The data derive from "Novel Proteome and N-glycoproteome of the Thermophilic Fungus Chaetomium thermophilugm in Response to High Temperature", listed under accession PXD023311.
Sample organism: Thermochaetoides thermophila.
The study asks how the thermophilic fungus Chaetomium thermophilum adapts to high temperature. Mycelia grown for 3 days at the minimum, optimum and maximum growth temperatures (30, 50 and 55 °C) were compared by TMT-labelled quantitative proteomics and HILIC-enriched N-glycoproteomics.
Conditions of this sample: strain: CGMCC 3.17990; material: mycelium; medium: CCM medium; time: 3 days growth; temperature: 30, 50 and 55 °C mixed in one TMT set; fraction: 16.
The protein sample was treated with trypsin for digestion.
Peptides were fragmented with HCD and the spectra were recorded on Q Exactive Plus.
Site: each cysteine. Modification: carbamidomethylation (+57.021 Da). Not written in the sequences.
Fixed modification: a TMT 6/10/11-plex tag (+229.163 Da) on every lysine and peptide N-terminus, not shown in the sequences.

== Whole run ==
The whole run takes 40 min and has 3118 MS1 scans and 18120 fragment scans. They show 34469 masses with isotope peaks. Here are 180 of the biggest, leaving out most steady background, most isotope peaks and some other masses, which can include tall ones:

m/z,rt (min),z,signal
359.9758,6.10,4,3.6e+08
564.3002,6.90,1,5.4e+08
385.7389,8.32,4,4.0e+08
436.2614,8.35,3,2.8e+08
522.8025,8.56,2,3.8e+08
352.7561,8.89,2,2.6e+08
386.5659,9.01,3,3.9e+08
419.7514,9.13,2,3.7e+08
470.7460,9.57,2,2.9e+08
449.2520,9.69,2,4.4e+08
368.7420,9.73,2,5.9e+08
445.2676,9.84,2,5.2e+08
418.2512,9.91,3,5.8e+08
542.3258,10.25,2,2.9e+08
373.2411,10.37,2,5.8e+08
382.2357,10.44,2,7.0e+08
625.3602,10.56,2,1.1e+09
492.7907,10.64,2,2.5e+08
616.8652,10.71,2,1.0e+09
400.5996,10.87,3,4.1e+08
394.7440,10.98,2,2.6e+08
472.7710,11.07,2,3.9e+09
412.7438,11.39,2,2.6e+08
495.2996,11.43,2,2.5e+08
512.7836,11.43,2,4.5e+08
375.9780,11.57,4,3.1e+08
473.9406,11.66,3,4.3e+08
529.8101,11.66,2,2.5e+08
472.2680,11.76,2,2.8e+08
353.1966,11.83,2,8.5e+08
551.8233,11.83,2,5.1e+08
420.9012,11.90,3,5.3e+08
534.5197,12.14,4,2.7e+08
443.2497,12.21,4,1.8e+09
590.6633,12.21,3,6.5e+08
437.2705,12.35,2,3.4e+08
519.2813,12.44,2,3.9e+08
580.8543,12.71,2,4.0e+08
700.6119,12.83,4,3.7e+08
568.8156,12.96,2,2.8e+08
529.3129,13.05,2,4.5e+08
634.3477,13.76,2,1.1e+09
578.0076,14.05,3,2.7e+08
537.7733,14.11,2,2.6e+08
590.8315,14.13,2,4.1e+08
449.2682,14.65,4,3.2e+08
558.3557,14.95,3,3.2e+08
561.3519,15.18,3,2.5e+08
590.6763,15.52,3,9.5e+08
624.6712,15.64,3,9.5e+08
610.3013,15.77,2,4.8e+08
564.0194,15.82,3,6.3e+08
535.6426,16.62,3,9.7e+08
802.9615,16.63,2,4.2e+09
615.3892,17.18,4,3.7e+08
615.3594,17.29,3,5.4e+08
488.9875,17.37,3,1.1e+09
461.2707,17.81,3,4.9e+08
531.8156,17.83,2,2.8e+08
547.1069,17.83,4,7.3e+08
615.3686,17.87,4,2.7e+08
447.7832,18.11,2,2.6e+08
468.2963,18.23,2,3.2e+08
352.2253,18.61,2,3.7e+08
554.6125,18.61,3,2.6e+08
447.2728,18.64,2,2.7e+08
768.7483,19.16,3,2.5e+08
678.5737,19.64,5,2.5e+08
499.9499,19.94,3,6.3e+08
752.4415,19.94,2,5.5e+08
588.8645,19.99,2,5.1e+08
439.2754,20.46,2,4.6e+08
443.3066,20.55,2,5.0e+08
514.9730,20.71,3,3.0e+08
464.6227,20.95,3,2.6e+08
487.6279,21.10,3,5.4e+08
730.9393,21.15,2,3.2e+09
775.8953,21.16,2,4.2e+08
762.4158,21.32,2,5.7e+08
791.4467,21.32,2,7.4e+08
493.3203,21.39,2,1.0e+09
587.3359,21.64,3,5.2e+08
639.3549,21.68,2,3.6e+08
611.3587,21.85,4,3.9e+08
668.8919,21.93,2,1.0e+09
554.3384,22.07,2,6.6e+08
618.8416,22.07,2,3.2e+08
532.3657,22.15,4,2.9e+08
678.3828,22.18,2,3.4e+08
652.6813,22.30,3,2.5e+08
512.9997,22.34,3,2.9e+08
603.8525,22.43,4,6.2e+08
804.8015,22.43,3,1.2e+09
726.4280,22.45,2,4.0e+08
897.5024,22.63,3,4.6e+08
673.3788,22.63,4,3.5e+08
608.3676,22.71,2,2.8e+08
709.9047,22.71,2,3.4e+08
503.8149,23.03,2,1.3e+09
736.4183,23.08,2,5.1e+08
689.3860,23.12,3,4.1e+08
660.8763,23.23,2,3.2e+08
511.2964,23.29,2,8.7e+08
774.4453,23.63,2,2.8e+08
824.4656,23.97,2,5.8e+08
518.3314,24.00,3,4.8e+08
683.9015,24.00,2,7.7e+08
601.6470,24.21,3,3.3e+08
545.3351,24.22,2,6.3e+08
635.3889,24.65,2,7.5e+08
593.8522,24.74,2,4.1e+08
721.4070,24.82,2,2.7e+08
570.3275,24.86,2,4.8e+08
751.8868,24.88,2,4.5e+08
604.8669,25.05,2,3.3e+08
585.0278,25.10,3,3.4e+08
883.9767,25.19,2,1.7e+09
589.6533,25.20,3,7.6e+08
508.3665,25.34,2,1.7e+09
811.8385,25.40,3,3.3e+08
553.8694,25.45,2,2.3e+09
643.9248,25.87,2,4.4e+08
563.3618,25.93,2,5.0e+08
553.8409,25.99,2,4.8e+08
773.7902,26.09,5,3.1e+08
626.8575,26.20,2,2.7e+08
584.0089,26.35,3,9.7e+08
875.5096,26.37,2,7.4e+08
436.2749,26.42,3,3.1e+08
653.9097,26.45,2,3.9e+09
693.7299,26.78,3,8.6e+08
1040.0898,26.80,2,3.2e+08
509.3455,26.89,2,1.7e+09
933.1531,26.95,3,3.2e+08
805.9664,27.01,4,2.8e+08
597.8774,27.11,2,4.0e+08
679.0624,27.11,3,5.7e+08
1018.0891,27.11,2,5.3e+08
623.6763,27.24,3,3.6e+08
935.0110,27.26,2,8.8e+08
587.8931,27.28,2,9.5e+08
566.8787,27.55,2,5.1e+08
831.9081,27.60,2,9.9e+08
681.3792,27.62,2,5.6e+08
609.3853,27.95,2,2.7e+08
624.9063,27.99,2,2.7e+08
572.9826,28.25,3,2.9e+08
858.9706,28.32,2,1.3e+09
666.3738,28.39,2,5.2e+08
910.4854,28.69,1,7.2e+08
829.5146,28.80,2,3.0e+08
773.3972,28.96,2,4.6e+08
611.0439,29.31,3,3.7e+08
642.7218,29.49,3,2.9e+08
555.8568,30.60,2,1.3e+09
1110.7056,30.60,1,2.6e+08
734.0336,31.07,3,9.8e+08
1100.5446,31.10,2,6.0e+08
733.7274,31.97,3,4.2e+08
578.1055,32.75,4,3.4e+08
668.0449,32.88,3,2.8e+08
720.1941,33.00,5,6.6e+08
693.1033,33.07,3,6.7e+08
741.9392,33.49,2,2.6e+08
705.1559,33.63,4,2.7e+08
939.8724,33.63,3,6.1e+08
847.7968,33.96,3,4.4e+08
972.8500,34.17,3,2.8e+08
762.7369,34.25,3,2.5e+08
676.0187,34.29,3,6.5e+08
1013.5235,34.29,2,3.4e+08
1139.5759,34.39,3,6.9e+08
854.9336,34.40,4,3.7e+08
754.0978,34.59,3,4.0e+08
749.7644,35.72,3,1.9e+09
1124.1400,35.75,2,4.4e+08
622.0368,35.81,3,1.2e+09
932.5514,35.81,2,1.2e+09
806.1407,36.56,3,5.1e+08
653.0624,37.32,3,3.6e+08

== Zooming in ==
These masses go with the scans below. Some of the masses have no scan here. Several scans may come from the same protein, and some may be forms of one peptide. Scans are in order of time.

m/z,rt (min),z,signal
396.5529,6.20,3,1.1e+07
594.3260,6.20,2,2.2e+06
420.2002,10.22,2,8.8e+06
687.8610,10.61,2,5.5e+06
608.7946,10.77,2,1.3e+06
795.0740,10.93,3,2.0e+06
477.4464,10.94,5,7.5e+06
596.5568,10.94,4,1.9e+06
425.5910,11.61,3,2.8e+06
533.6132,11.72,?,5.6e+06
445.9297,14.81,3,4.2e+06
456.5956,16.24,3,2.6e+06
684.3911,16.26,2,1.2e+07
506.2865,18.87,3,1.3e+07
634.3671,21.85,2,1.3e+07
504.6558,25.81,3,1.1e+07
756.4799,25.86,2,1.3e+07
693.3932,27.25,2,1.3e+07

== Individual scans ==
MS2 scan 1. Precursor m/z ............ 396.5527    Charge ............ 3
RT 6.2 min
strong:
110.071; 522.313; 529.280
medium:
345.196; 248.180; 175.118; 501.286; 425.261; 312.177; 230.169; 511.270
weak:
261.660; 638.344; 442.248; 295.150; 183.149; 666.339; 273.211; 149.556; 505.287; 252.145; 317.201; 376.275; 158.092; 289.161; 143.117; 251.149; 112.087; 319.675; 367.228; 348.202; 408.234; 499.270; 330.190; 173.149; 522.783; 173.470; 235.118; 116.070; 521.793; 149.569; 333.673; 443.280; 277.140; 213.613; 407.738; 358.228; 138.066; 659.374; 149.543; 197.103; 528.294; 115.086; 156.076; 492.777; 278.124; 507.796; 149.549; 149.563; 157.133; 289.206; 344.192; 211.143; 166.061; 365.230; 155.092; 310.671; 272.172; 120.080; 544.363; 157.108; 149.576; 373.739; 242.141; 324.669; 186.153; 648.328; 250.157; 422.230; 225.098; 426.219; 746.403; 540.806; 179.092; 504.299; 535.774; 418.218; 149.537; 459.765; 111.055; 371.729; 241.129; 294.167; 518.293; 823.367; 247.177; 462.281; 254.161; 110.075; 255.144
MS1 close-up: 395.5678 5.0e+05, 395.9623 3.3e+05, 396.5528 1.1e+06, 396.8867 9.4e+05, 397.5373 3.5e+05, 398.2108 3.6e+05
Annotation: 175.118 y1 +R; 312.177 y2 +H; 425.261 y3 +L; 522.313 y4 +P; 261.660 y4^2; 659.374 y5 +H; 330.190 y5^2; 746.403 y6 +S; 422.230 y7^2 +P; 345.196 b1 +D; 442.248 b2 +P; 529.280 b3 +S; 666.339 b4 +H; 333.673 b4^2; 157.108 y1-18; 158.092 y1-17; 294.167 y2-18; 295.150 y2-17; 408.234 y3-17; 504.299 y4-18; 505.287 y4-17; 511.270 b3-18; 648.328 b4-18; 324.669 b4-18^2; 317.201 a1; 501.286 a3; 638.344 a4; 183.149 PL-28 internal; 197.103 SH-28 internal; 211.143 PL internal; 225.098 SH internal; 235.118 HP internal; 251.149 LH internal; 348.202 HPL internal; 110.071 imm(H); 112.087 imm(R-17); 230.169 tag ion
Sequence: DPSHPLHR, 0.99

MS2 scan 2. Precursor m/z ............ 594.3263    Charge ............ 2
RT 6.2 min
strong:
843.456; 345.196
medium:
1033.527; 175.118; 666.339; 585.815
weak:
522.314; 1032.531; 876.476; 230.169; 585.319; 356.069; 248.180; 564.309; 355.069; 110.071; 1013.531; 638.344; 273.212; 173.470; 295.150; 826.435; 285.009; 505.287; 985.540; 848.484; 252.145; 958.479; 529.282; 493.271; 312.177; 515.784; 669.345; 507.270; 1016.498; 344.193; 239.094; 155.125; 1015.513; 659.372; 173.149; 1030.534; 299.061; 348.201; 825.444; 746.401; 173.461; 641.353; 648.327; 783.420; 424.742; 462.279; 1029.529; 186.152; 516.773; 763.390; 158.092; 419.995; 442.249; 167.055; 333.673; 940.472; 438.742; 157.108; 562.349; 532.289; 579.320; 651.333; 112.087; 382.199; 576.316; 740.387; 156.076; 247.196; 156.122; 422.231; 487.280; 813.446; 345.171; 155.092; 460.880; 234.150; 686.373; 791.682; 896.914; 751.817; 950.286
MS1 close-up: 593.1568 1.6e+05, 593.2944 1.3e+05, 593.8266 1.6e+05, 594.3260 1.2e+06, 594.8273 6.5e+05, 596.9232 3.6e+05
The same neutral mass as scan 1, in a different charge state and at about the same time. Recurring here: scan 1's b4, b4^2, y1, y2, y4, y5, y6 and y7^2.
Annotation: 175.118 y1 +R; 312.177 y2 +H; 522.314 y4 +PL; 659.372 y5 +H; 746.401 y6 +S; 843.456 y7 +P; 422.231 y7^2; 345.196 b1 +D; 442.249 b2 +P; 529.282 b3 +S; 666.339 b4 +H; 333.673 b4^2; 763.390 b5 +P; 382.199 b5^2; 876.476 b6 +L; 438.742 b6^2; 1013.531 b7 +H; 507.270 b7^2; 157.108 y1-18; 158.092 y1-17; 295.150 y2-17; 505.287 y4-17; 825.444 y7-18; 826.435 y7-17; 648.327 b4-18; 638.344 a4; 848.484 a6; 985.540 a7; 585.319 prec-18^2; 585.815 prec-17^2; 348.201 HPL internal; 532.289 PSHPL internal; 669.345 PSHPLH internal; 110.071 imm(H); 112.087 imm(R-17); 230.169 tag ion
Sequence: DPSHPLHR, 0.99

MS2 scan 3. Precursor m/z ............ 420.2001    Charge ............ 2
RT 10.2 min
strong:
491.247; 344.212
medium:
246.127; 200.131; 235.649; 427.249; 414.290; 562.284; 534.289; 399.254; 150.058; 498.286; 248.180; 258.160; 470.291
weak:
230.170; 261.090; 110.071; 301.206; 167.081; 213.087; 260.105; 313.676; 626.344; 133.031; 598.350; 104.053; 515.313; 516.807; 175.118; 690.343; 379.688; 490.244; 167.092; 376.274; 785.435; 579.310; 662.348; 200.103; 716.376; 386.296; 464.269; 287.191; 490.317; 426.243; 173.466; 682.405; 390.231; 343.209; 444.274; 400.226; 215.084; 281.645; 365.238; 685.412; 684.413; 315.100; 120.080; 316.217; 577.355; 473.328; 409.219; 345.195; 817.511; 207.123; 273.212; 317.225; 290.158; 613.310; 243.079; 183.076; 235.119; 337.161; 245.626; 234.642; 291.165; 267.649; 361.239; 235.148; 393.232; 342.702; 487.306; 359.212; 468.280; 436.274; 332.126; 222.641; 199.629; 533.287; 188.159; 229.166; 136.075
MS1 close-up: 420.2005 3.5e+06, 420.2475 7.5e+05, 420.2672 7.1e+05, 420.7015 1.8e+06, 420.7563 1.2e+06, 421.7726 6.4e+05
Annotation: nothing assigned
Sequence: unidentified

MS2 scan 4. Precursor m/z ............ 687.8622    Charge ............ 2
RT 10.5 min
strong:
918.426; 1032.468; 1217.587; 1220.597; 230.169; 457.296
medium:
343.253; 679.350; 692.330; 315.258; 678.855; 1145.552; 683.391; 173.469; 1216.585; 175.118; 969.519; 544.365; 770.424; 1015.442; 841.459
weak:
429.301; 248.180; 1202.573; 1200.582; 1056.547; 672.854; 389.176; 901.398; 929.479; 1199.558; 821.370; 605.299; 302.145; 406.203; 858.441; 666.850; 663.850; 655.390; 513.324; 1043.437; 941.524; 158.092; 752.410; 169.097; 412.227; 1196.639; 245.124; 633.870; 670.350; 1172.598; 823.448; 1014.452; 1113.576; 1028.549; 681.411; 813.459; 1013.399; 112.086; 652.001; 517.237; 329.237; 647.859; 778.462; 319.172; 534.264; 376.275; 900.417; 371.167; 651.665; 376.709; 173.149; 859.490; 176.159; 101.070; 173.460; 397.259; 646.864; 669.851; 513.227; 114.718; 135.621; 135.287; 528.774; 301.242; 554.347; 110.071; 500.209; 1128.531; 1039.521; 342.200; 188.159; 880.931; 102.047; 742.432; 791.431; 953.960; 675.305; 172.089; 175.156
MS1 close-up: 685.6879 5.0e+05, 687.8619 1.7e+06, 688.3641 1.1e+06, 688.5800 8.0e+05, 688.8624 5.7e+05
Annotation: 175.118 y1 +R; 319.172 y3 +GS; 406.203 y4 +S; 534.264 y5 +Q; 605.299 y6 +A; 692.330 y7 +S; 821.370 y8 +E; 918.426 y9 +P; 1032.468 y10 +N; 343.253 b1 +L; 457.296 b2 +N; 554.347 b3 +P; 683.391 b4 +E; 770.424 b5 +S; 841.459 b6 +A; 969.519 b7 +Q; 1056.547 b8 +S; 1113.576 b9 +G; 158.092 y1-17; 245.124 y2-17; 302.145 y3-17; 389.176 y4-17; 517.237 y5-17; 675.305 y7-17; 900.417 y9-18; 901.398 y9-17; 1014.452 y10-18; 1015.442 y10-17; 752.410 b5-18; 823.448 b6-18; 1039.521 b8-17; 315.258 a1; 429.301 a2; 742.432 a5; 813.459 a6; 941.524 a7; 1028.549 a8; 678.855 prec-18^2; 679.350 prec-17^2; 513.227 PESAQ internal; 101.070 imm(Q); 112.086 imm(R-17); 230.169 tag ion
Sequence: LNPESAQSGSR, 0.99

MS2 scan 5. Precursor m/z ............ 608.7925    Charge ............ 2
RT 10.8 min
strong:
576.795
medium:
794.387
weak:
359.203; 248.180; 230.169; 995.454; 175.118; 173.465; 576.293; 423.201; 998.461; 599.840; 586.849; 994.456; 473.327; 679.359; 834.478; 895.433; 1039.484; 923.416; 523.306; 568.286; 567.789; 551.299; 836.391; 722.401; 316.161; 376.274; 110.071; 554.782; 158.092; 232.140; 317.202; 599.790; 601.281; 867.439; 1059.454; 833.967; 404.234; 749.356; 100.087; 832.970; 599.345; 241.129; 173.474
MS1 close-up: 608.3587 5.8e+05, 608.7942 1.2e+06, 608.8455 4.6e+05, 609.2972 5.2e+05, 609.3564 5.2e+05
Annotation: 175.118 y1 +R; 423.201 y3 +TM[Oxidation]; 317.202 b1 +S; 404.234 b2 +S; 551.299 b3 +F; 679.359 b5 +GA; 794.387 b6 +D; 895.433 b7 +T; 158.092 y1-17; 359.203 y3-64; 749.356 y7-64; 836.391 y8-64; 523.306 a3; 867.439 a7; 576.795 prec-64^2; 599.790 prec-18^2; 230.169 tag ion
Sequence: SSFGADTM[Oxidation]R, 0.99

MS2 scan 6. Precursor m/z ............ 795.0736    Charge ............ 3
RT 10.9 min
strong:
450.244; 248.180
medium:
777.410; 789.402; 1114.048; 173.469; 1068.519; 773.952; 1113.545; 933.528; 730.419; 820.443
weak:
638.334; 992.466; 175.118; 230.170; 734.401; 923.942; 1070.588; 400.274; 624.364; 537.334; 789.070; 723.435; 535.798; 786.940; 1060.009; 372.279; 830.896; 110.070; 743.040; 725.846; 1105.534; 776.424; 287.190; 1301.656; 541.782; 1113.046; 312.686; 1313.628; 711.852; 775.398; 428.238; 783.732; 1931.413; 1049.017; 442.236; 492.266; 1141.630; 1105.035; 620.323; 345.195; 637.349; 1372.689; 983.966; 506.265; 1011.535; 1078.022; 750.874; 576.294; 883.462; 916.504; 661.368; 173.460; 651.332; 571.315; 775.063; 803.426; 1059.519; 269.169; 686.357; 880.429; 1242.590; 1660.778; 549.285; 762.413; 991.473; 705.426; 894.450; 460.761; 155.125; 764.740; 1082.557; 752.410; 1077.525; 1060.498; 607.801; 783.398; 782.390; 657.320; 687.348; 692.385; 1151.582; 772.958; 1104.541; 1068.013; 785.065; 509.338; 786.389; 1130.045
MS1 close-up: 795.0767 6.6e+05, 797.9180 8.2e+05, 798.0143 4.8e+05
Annotation: 175.118 y1 +R; 991.473 y17^2; 287.190 b1 +G; 400.274 b2 +I; 537.334 b3 +H; 269.169 b3^2; 624.364 b4 +S; 312.686 b4^2; 723.435 b5 +V; 883.462 b6 +C; 442.236 b6^2; 1011.535 b7 +Q; 506.265 b7^2; 1082.557 b8 +A; 541.782 b8^2; 1242.590 b9 +C; 1313.628 b10 +A; 657.320 b10^2; 725.846 b11^2 +H; 782.390 b12^2 +L; 1068.519 b17^2; 705.426 b5-18; 1059.519 b17-18^2; 1060.009 b17-17^2; 372.279 a2; 509.338 a3; 450.244 AHLQ internal; 110.070 imm(H); 230.170 tag ion
Sequence: GIHSVCQACAHLQNSSRAR as its M+2 isotope, 0.90

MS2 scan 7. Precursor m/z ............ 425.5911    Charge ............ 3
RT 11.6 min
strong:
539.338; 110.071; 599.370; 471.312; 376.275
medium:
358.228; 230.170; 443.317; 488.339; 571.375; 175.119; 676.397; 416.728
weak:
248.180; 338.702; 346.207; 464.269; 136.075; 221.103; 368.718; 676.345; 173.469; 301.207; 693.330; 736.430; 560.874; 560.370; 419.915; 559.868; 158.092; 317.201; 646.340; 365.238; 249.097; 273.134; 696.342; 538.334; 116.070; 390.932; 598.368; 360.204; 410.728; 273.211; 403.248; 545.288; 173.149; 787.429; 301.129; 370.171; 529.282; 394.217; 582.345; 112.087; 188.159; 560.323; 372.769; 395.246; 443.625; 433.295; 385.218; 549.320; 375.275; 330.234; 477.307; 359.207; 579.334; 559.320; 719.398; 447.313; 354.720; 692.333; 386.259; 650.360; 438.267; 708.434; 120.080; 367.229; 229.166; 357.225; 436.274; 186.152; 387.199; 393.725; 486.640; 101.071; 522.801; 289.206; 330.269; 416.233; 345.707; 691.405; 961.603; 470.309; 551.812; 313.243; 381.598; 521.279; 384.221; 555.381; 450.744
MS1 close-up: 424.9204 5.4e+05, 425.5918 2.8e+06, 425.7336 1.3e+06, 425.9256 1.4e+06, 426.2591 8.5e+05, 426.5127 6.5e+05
Annotation: 376.275 y1 +K; 539.338 y2 +Y; 676.397 y3 +H; 338.702 y3^2; 301.207 b1 +A; 358.228 b2 +G; 471.312 b3 +L; 599.370 b4 +Q; 736.430 b5 +H; 368.718 b5^2; 787.429 y4-17; 394.217 y4-17^2; 582.345 b4-17; 719.398 b5-17; 360.204 b5-17^2; 273.211 a1; 330.234 a2; 443.317 a3; 571.375 a4; 708.434 a5; 419.915 prec-17^3; 273.134 HY-28 internal; 301.129 HY internal; 101.071 imm(Q); 110.071 imm(H); 136.075 imm(Y); 230.170 tag ion
Sequence: AGLQHYK, 0.99

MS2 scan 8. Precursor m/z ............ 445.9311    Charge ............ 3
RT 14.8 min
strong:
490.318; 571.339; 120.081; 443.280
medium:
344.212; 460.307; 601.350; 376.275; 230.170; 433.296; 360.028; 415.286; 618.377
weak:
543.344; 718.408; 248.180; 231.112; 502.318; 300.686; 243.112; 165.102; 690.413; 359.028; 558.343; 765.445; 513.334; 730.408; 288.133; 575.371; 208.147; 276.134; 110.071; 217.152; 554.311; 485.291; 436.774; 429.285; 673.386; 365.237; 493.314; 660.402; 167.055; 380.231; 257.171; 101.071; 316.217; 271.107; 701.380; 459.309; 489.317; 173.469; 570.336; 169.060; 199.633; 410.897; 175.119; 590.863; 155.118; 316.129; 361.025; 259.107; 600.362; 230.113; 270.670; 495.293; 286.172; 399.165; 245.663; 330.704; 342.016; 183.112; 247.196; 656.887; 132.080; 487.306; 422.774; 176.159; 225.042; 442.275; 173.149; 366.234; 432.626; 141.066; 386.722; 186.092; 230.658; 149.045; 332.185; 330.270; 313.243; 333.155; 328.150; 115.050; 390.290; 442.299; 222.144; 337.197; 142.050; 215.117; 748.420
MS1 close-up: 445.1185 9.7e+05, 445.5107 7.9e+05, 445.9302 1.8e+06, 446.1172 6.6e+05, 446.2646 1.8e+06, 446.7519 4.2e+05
Annotation: 376.275 y1 +K; 433.296 y2 +G; 217.152 y2^2; 490.318 y3 +G; 245.663 y3^2; 618.377 y4 +Q; 765.445 y5 +F; 344.212 b1 +N; 443.280 b2 +V; 571.339 b3 +Q; 718.408 b4 +F; 600.362 y4-18; 601.350 y4-17; 748.420 y5-17; 554.311 b3-17; 701.380 b4-17; 316.217 a1; 415.286 a2; 543.344 a3; 690.413 a4; 115.050 GG internal; 276.134 QF internal; 333.155 FQG internal; 101.071 imm(Q); 120.081 imm(F); 230.170 tag ion
Sequence: NVQFQGGK, 0.99

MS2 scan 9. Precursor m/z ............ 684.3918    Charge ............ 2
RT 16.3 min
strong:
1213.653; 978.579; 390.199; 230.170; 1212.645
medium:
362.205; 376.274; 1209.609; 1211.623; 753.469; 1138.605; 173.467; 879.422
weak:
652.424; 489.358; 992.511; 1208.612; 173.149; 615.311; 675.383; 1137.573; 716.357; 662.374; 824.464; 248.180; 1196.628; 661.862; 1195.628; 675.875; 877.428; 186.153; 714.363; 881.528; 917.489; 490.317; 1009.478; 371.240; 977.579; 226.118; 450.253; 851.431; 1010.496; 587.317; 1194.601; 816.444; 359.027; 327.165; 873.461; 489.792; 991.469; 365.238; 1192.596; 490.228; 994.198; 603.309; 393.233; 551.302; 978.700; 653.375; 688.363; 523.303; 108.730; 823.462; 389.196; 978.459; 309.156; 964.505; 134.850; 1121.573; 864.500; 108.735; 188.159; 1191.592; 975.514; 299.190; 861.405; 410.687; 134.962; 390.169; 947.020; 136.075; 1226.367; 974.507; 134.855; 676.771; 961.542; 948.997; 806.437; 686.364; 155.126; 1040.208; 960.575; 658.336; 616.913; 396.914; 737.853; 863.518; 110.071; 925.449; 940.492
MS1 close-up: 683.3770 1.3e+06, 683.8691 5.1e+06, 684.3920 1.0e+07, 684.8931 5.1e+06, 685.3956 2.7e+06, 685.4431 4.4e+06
Annotation: 376.274 y1 +K; 489.358 y2 +I; 652.424 y3 +Y; 753.469 y4 +T; 881.528 y5 +Q; 978.579 y6 +P; 489.792 y6^2; 390.199 b1 +C; 615.311 b3 +PQ; 716.357 b4 +T; 879.422 b5 +Y; 992.511 b6 +I; 863.518 y5-18; 864.500 y5-17; 960.575 y6-18; 861.405 b5-18; 362.205 a1; 587.317 a3; 688.363 a4; 851.431 a5; 964.505 a6; 675.383 prec-18^2; 675.875 prec-17^2; 309.156 PQT-18 internal; 327.165 PQT internal; 490.228 PQTY internal; 603.309 PQTYI internal; 136.075 imm(Y); 230.170 tag ion
Sequence: CPQTYIK, 0.99

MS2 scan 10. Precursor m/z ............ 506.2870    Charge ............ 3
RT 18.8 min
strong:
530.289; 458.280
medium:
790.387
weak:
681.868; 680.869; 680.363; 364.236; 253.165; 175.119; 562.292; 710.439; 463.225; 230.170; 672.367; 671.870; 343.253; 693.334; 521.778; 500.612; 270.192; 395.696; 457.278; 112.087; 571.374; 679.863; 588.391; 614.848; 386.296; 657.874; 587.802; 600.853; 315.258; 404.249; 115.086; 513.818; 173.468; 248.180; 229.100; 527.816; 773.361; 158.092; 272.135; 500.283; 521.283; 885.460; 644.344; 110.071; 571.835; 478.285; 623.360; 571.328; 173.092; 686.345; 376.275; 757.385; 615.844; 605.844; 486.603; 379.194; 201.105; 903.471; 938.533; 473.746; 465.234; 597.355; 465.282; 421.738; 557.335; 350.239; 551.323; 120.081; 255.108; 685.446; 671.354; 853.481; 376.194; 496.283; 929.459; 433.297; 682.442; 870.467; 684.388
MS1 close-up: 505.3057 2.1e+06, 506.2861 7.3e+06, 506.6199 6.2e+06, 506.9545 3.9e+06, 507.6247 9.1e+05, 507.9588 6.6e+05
Annotation: 175.119 y1 +R; 376.194 y3 +SN; 463.225 y4 +S; 562.292 y5 +V; 693.334 y6 +M; 790.387 y7 +P; 395.696 y7^2; 473.746 y8^2 +R; 530.289 y9^2 +L; 587.802 y10^2 +D; 343.253 b1 +I; 458.280 b2 +D; 364.236 b4^2 +LR; 478.285 b6^2 +PM; 527.816 b7^2 +V; 571.328 b8^2 +S; 614.848 b9^2 +S; 671.870 b10^2 +N; 158.092 y1-17; 272.135 y2-17; 773.361 y7-17; 929.459 y8-17; 465.234 y8-17^2; 521.283 y9-18^2; 521.778 y9-17^2; 710.439 b4-17; 404.249 b5-17^2; 938.533 b6-17; 605.844 b9-18^2; 315.258 a1; 500.283 prec-18^3; 500.612 prec-17^3; 201.105 PM-28 internal; 229.100 PM internal; 270.192 LR internal; 112.087 imm(R-17); 230.170 tag ion; 571.835 b8^2+i; 672.367 b10^2+i
Sequence: IDLRPMVSSNR, 0.99

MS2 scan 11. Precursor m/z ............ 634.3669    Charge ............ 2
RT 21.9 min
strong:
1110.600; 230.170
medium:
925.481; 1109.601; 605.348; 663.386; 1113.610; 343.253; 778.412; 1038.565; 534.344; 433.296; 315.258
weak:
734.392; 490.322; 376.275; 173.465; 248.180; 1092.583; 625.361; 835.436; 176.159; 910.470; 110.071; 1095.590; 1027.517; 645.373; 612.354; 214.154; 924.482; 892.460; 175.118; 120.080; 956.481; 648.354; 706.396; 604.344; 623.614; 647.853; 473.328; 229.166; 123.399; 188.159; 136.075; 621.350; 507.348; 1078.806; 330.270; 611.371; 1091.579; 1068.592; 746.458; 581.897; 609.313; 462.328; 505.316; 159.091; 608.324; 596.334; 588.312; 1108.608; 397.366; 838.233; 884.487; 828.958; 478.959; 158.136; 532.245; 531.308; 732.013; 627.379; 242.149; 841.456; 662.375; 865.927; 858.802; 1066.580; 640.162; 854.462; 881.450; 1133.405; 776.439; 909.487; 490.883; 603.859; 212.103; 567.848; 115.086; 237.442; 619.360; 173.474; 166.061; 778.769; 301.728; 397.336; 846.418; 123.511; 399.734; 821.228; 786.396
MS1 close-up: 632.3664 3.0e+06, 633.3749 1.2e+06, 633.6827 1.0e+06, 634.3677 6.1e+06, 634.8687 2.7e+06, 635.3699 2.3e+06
Annotation: 376.275 y1 +K; 433.296 y2 +G; 534.344 y3 +T; 663.386 y4 +E; 778.412 y5 +D; 925.481 y6 +F; 343.253 b1 +L; 490.322 b2 +F; 605.348 b3 +D; 734.392 b4 +E; 835.436 b5 +T; 892.460 b6 +G; 645.373 y4-18; 315.258 a1; 462.328 a2; 706.396 a4; 625.361 prec-18^2; 120.080 imm(F); 230.170 tag ion
Sequence: LFDETGK, 0.99

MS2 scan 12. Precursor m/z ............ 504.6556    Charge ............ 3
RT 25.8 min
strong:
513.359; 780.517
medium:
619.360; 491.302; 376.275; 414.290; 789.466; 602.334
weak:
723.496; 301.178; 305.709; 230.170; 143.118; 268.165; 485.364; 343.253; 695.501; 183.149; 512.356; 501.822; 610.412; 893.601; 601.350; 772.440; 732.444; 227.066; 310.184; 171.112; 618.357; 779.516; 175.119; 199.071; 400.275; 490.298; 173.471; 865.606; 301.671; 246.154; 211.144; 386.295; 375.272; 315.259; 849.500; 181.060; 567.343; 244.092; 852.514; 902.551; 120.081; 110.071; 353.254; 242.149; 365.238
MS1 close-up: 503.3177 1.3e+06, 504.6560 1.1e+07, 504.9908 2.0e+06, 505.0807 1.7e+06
Annotation: 376.275 y1 +K; 491.302 y2 +D; 246.154 y2^2; 619.360 y3 +Q; 310.184 y3^2; 732.444 y4 +I; 789.466 y5 +G; 902.551 y6 +I; 343.253 b1 +L; 414.290 b2 +A; 513.359 b3 +V; 610.412 b4 +P; 723.496 b5 +I; 780.517 b6 +G; 893.601 b7 +I; 601.350 y3-18; 602.334 y3-17; 301.178 y3-18^2; 301.671 y3-17^2; 772.440 y5-17; 315.259 a1; 386.295 a2; 485.364 a3; 695.501 a5; 865.606 a7; 143.118 AV-28 internal; 171.112 AV internal; 183.149 PI-28 internal; 211.144 PI internal; 242.149 IQ internal; 244.092 QD internal; 268.165 AVP internal; 230.170 tag ion
Sequence: LAVPIGIQDK, 0.99

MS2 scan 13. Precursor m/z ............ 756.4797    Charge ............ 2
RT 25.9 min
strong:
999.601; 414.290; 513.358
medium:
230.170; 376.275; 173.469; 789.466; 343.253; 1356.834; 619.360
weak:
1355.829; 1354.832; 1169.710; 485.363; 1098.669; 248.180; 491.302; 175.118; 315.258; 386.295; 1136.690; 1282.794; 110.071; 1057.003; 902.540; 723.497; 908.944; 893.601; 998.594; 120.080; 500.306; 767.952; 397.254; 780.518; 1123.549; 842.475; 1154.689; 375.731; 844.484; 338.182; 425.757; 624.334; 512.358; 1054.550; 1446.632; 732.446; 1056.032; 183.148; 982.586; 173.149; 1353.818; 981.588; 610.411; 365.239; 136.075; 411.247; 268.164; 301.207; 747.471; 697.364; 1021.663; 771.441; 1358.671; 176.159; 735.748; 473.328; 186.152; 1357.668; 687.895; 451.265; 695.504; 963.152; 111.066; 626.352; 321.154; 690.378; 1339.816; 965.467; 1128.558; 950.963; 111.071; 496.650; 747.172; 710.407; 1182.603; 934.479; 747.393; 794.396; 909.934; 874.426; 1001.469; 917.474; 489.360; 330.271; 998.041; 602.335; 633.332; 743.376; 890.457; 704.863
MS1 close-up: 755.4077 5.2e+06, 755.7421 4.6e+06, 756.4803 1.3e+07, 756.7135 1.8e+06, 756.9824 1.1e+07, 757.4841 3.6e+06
Same neutral mass as scan 12, at another charge and at about the same time. Recurring here: scan 12's b6, b7, y1, y2, y3, y4, y5 and y6.
Annotation: 376.275 y1 +K; 491.302 y2 +D; 619.360 y3 +Q; 732.446 y4 +I; 789.466 y5 +G; 902.540 y6 +I; 999.601 y7 +P; 500.306 y7^2; 1098.669 y8 +V; 1169.710 y9 +A; 343.253 b1 +L; 414.290 b2 +A; 513.358 b3 +V; 610.411 b4 +P; 723.497 b5 +I; 780.518 b6 +G; 893.601 b7 +I; 1021.663 b8 +Q; 1136.690 b9 +D; 602.335 y3-17; 981.588 y7-18; 982.586 y7-17; 315.258 a1; 386.295 a2; 485.363 a3; 695.504 a5; 747.471 prec-18^2; 268.164 AVP internal; 624.334 PIGIQD internal; 230.170 tag ion
Sequence: LAVPIGIQDK, 0.99

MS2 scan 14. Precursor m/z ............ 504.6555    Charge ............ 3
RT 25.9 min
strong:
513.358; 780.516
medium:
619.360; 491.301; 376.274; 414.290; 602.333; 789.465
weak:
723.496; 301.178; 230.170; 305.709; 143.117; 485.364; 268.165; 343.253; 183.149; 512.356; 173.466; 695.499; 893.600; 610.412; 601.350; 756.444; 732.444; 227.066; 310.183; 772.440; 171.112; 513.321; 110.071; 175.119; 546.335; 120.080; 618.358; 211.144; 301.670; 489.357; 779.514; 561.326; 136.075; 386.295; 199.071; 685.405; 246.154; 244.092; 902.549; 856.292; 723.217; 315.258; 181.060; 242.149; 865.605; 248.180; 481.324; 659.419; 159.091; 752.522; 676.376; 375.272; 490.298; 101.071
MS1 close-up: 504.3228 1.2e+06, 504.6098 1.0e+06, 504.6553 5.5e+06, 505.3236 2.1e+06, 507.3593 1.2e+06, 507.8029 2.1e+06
Same neutral mass as scan 13, at another charge and at about the same time. Recurring here: scan 13's b6, b7, y1, y2, y3, y4, y5 and y6.
Annotation: 376.274 y1 +K; 491.301 y2 +D; 246.154 y2^2; 619.360 y3 +Q; 310.183 y3^2; 732.444 y4 +I; 789.465 y5 +G; 902.549 y6 +I; 343.253 b1 +L; 414.290 b2 +A; 513.358 b3 +V; 610.412 b4 +P; 723.496 b5 +I; 780.516 b6 +G; 893.600 b7 +I; 601.350 y3-18; 602.333 y3-17; 301.178 y3-18^2; 301.670 y3-17^2; 772.440 y5-17; 315.258 a1; 386.295 a2; 485.364 a3; 695.499 a5; 752.522 a6; 865.605 a7; 143.117 AV-28 internal; 171.112 AV internal; 183.149 PI-28 internal; 211.144 PI internal; 242.149 IQ internal; 244.092 QD internal; 268.165 AVP internal; 101.071 imm(Q); 230.170 tag ion
Sequence: LAVPIGIQDK, 0.99

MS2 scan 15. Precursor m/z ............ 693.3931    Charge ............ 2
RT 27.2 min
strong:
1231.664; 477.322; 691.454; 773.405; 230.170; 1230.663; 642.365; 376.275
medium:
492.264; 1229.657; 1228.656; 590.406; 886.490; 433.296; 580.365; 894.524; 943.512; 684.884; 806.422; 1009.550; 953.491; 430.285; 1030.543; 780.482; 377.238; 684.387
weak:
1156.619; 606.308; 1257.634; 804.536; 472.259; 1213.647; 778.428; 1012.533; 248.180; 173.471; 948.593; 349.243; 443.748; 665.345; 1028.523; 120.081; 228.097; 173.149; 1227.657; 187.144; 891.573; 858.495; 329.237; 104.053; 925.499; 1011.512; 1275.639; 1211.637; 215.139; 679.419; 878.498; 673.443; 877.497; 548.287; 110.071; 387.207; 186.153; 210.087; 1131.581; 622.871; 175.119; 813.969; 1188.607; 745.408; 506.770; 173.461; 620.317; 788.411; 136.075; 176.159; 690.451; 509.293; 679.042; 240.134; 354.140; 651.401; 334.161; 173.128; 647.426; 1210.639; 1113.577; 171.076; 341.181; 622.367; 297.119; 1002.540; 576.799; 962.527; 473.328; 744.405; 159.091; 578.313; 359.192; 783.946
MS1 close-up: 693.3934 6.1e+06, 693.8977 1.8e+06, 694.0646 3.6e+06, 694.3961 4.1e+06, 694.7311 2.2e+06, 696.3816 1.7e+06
Annotation: 376.275 y1 +K; 433.296 y2 +G; 580.365 y3 +F; 780.482 y5 +SL; 894.524 y6 +N; 1009.550 y7 +D; 377.238 b1 +F; 492.264 b2 +D; 606.308 b3 +N; 806.422 b5 +SL; 953.491 b6 +F; 877.497 y6-17; 788.411 b5-18; 349.243 a1; 578.313 a3; 778.428 a5; 925.499 a6; 684.387 prec-18^2; 684.884 prec-17^2; 120.081 imm(F); 230.170 tag ion; 878.498 y6-17+i
Sequence: FDNSLFGK, 0.99
Probable co-eluting peptide: VTPDMLGSTGSITITK [z=3] - 430.285 b2; 477.322 y2; 590.406 y3; 642.365 b4; 691.454 y4; 773.405 b5; 804.536 y5; 886.490 b6; 891.573 y6; 943.512 b7; 948.593 y7; 1030.543 b8; 1188.607 b10; 1275.639 b11

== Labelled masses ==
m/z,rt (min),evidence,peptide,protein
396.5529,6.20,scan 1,DPSHPLHR,Amidohydrolase-related domain-containing protein (G0SDH2)
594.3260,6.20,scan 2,DPSHPLHR,Amidohydrolase-related domain-containing protein (G0SDH2)
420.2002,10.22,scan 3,no label,-
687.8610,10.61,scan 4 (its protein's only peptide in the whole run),LNPESAQSGSR,Transcription initiation factor TFIID subunit 4 (G0RYH5) (rests on one peptide)
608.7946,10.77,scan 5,SSFGADTM[Oxidation]R,J domain-containing protein (G0SGB3)
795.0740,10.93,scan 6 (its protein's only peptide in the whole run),GIHSVCQACAHLQNSSRAR as its M+2 isotope,Ribosomal protein S8-like protein (G0SBX8) (rests on one peptide)
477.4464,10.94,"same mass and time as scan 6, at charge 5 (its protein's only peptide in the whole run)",GIHSVCQACAHLQNSSRAR as its M+2 isotope,Ribosomal protein S8-like protein (G0SBX8) (rests on one peptide)
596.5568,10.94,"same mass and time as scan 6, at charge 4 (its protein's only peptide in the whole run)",GIHSVCQACAHLQNSSRAR as its M+2 isotope,Ribosomal protein S8-like protein (G0SBX8) (rests on one peptide)
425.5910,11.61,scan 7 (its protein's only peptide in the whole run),AGLQHYK,NADH-ubiquinone oxidoreductase B15 subunit (G0S5C8) (rests on one peptide)
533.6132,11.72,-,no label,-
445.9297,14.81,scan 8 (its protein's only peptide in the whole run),NVQFQGGK,"Probable methionine--tRNA ligase, mitochondrial (G0SFC0) (rests on one peptide)"
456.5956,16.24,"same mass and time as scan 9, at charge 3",CPQTYIK,Amidohydrolase-related domain-containing protein (G0SDH2)
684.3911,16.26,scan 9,CPQTYIK,Amidohydrolase-related domain-containing protein (G0SDH2)
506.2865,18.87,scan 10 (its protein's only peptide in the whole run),IDLRPMVSSNR,Peptide hydrolase (G0RYX4) (rests on one peptide)
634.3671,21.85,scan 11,LFDETGK,J domain-containing protein (G0SGB3)
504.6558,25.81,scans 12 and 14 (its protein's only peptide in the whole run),LAVPIGIQDK,Importin N-terminal domain-containing protein (G0SGZ5) (rests on one peptide)
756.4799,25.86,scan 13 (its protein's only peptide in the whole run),LAVPIGIQDK,Importin N-terminal domain-containing protein (G0SGZ5) (rests on one peptide)
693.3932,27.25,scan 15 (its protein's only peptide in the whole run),FDNSLFGK,Poly [ADP-ribose] polymerase (G0SD40) (rests on one peptide)

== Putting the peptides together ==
- Scans 1, 2 and 9: 2 peptides of Amidohydrolase-related domain-containing protein (CTHT_0051770, G0SDH2, Chaetomium thermophilum). These scans cover residues 24-31 and 219-225 of its 320 residues.
- Scans 5 and 11: 2 peptides of J domain-containing protein (CTHT_0065710, G0SGB3, Chaetomium thermophilum). These scans cover residues 168-176 and 224-230 of its 374 residues.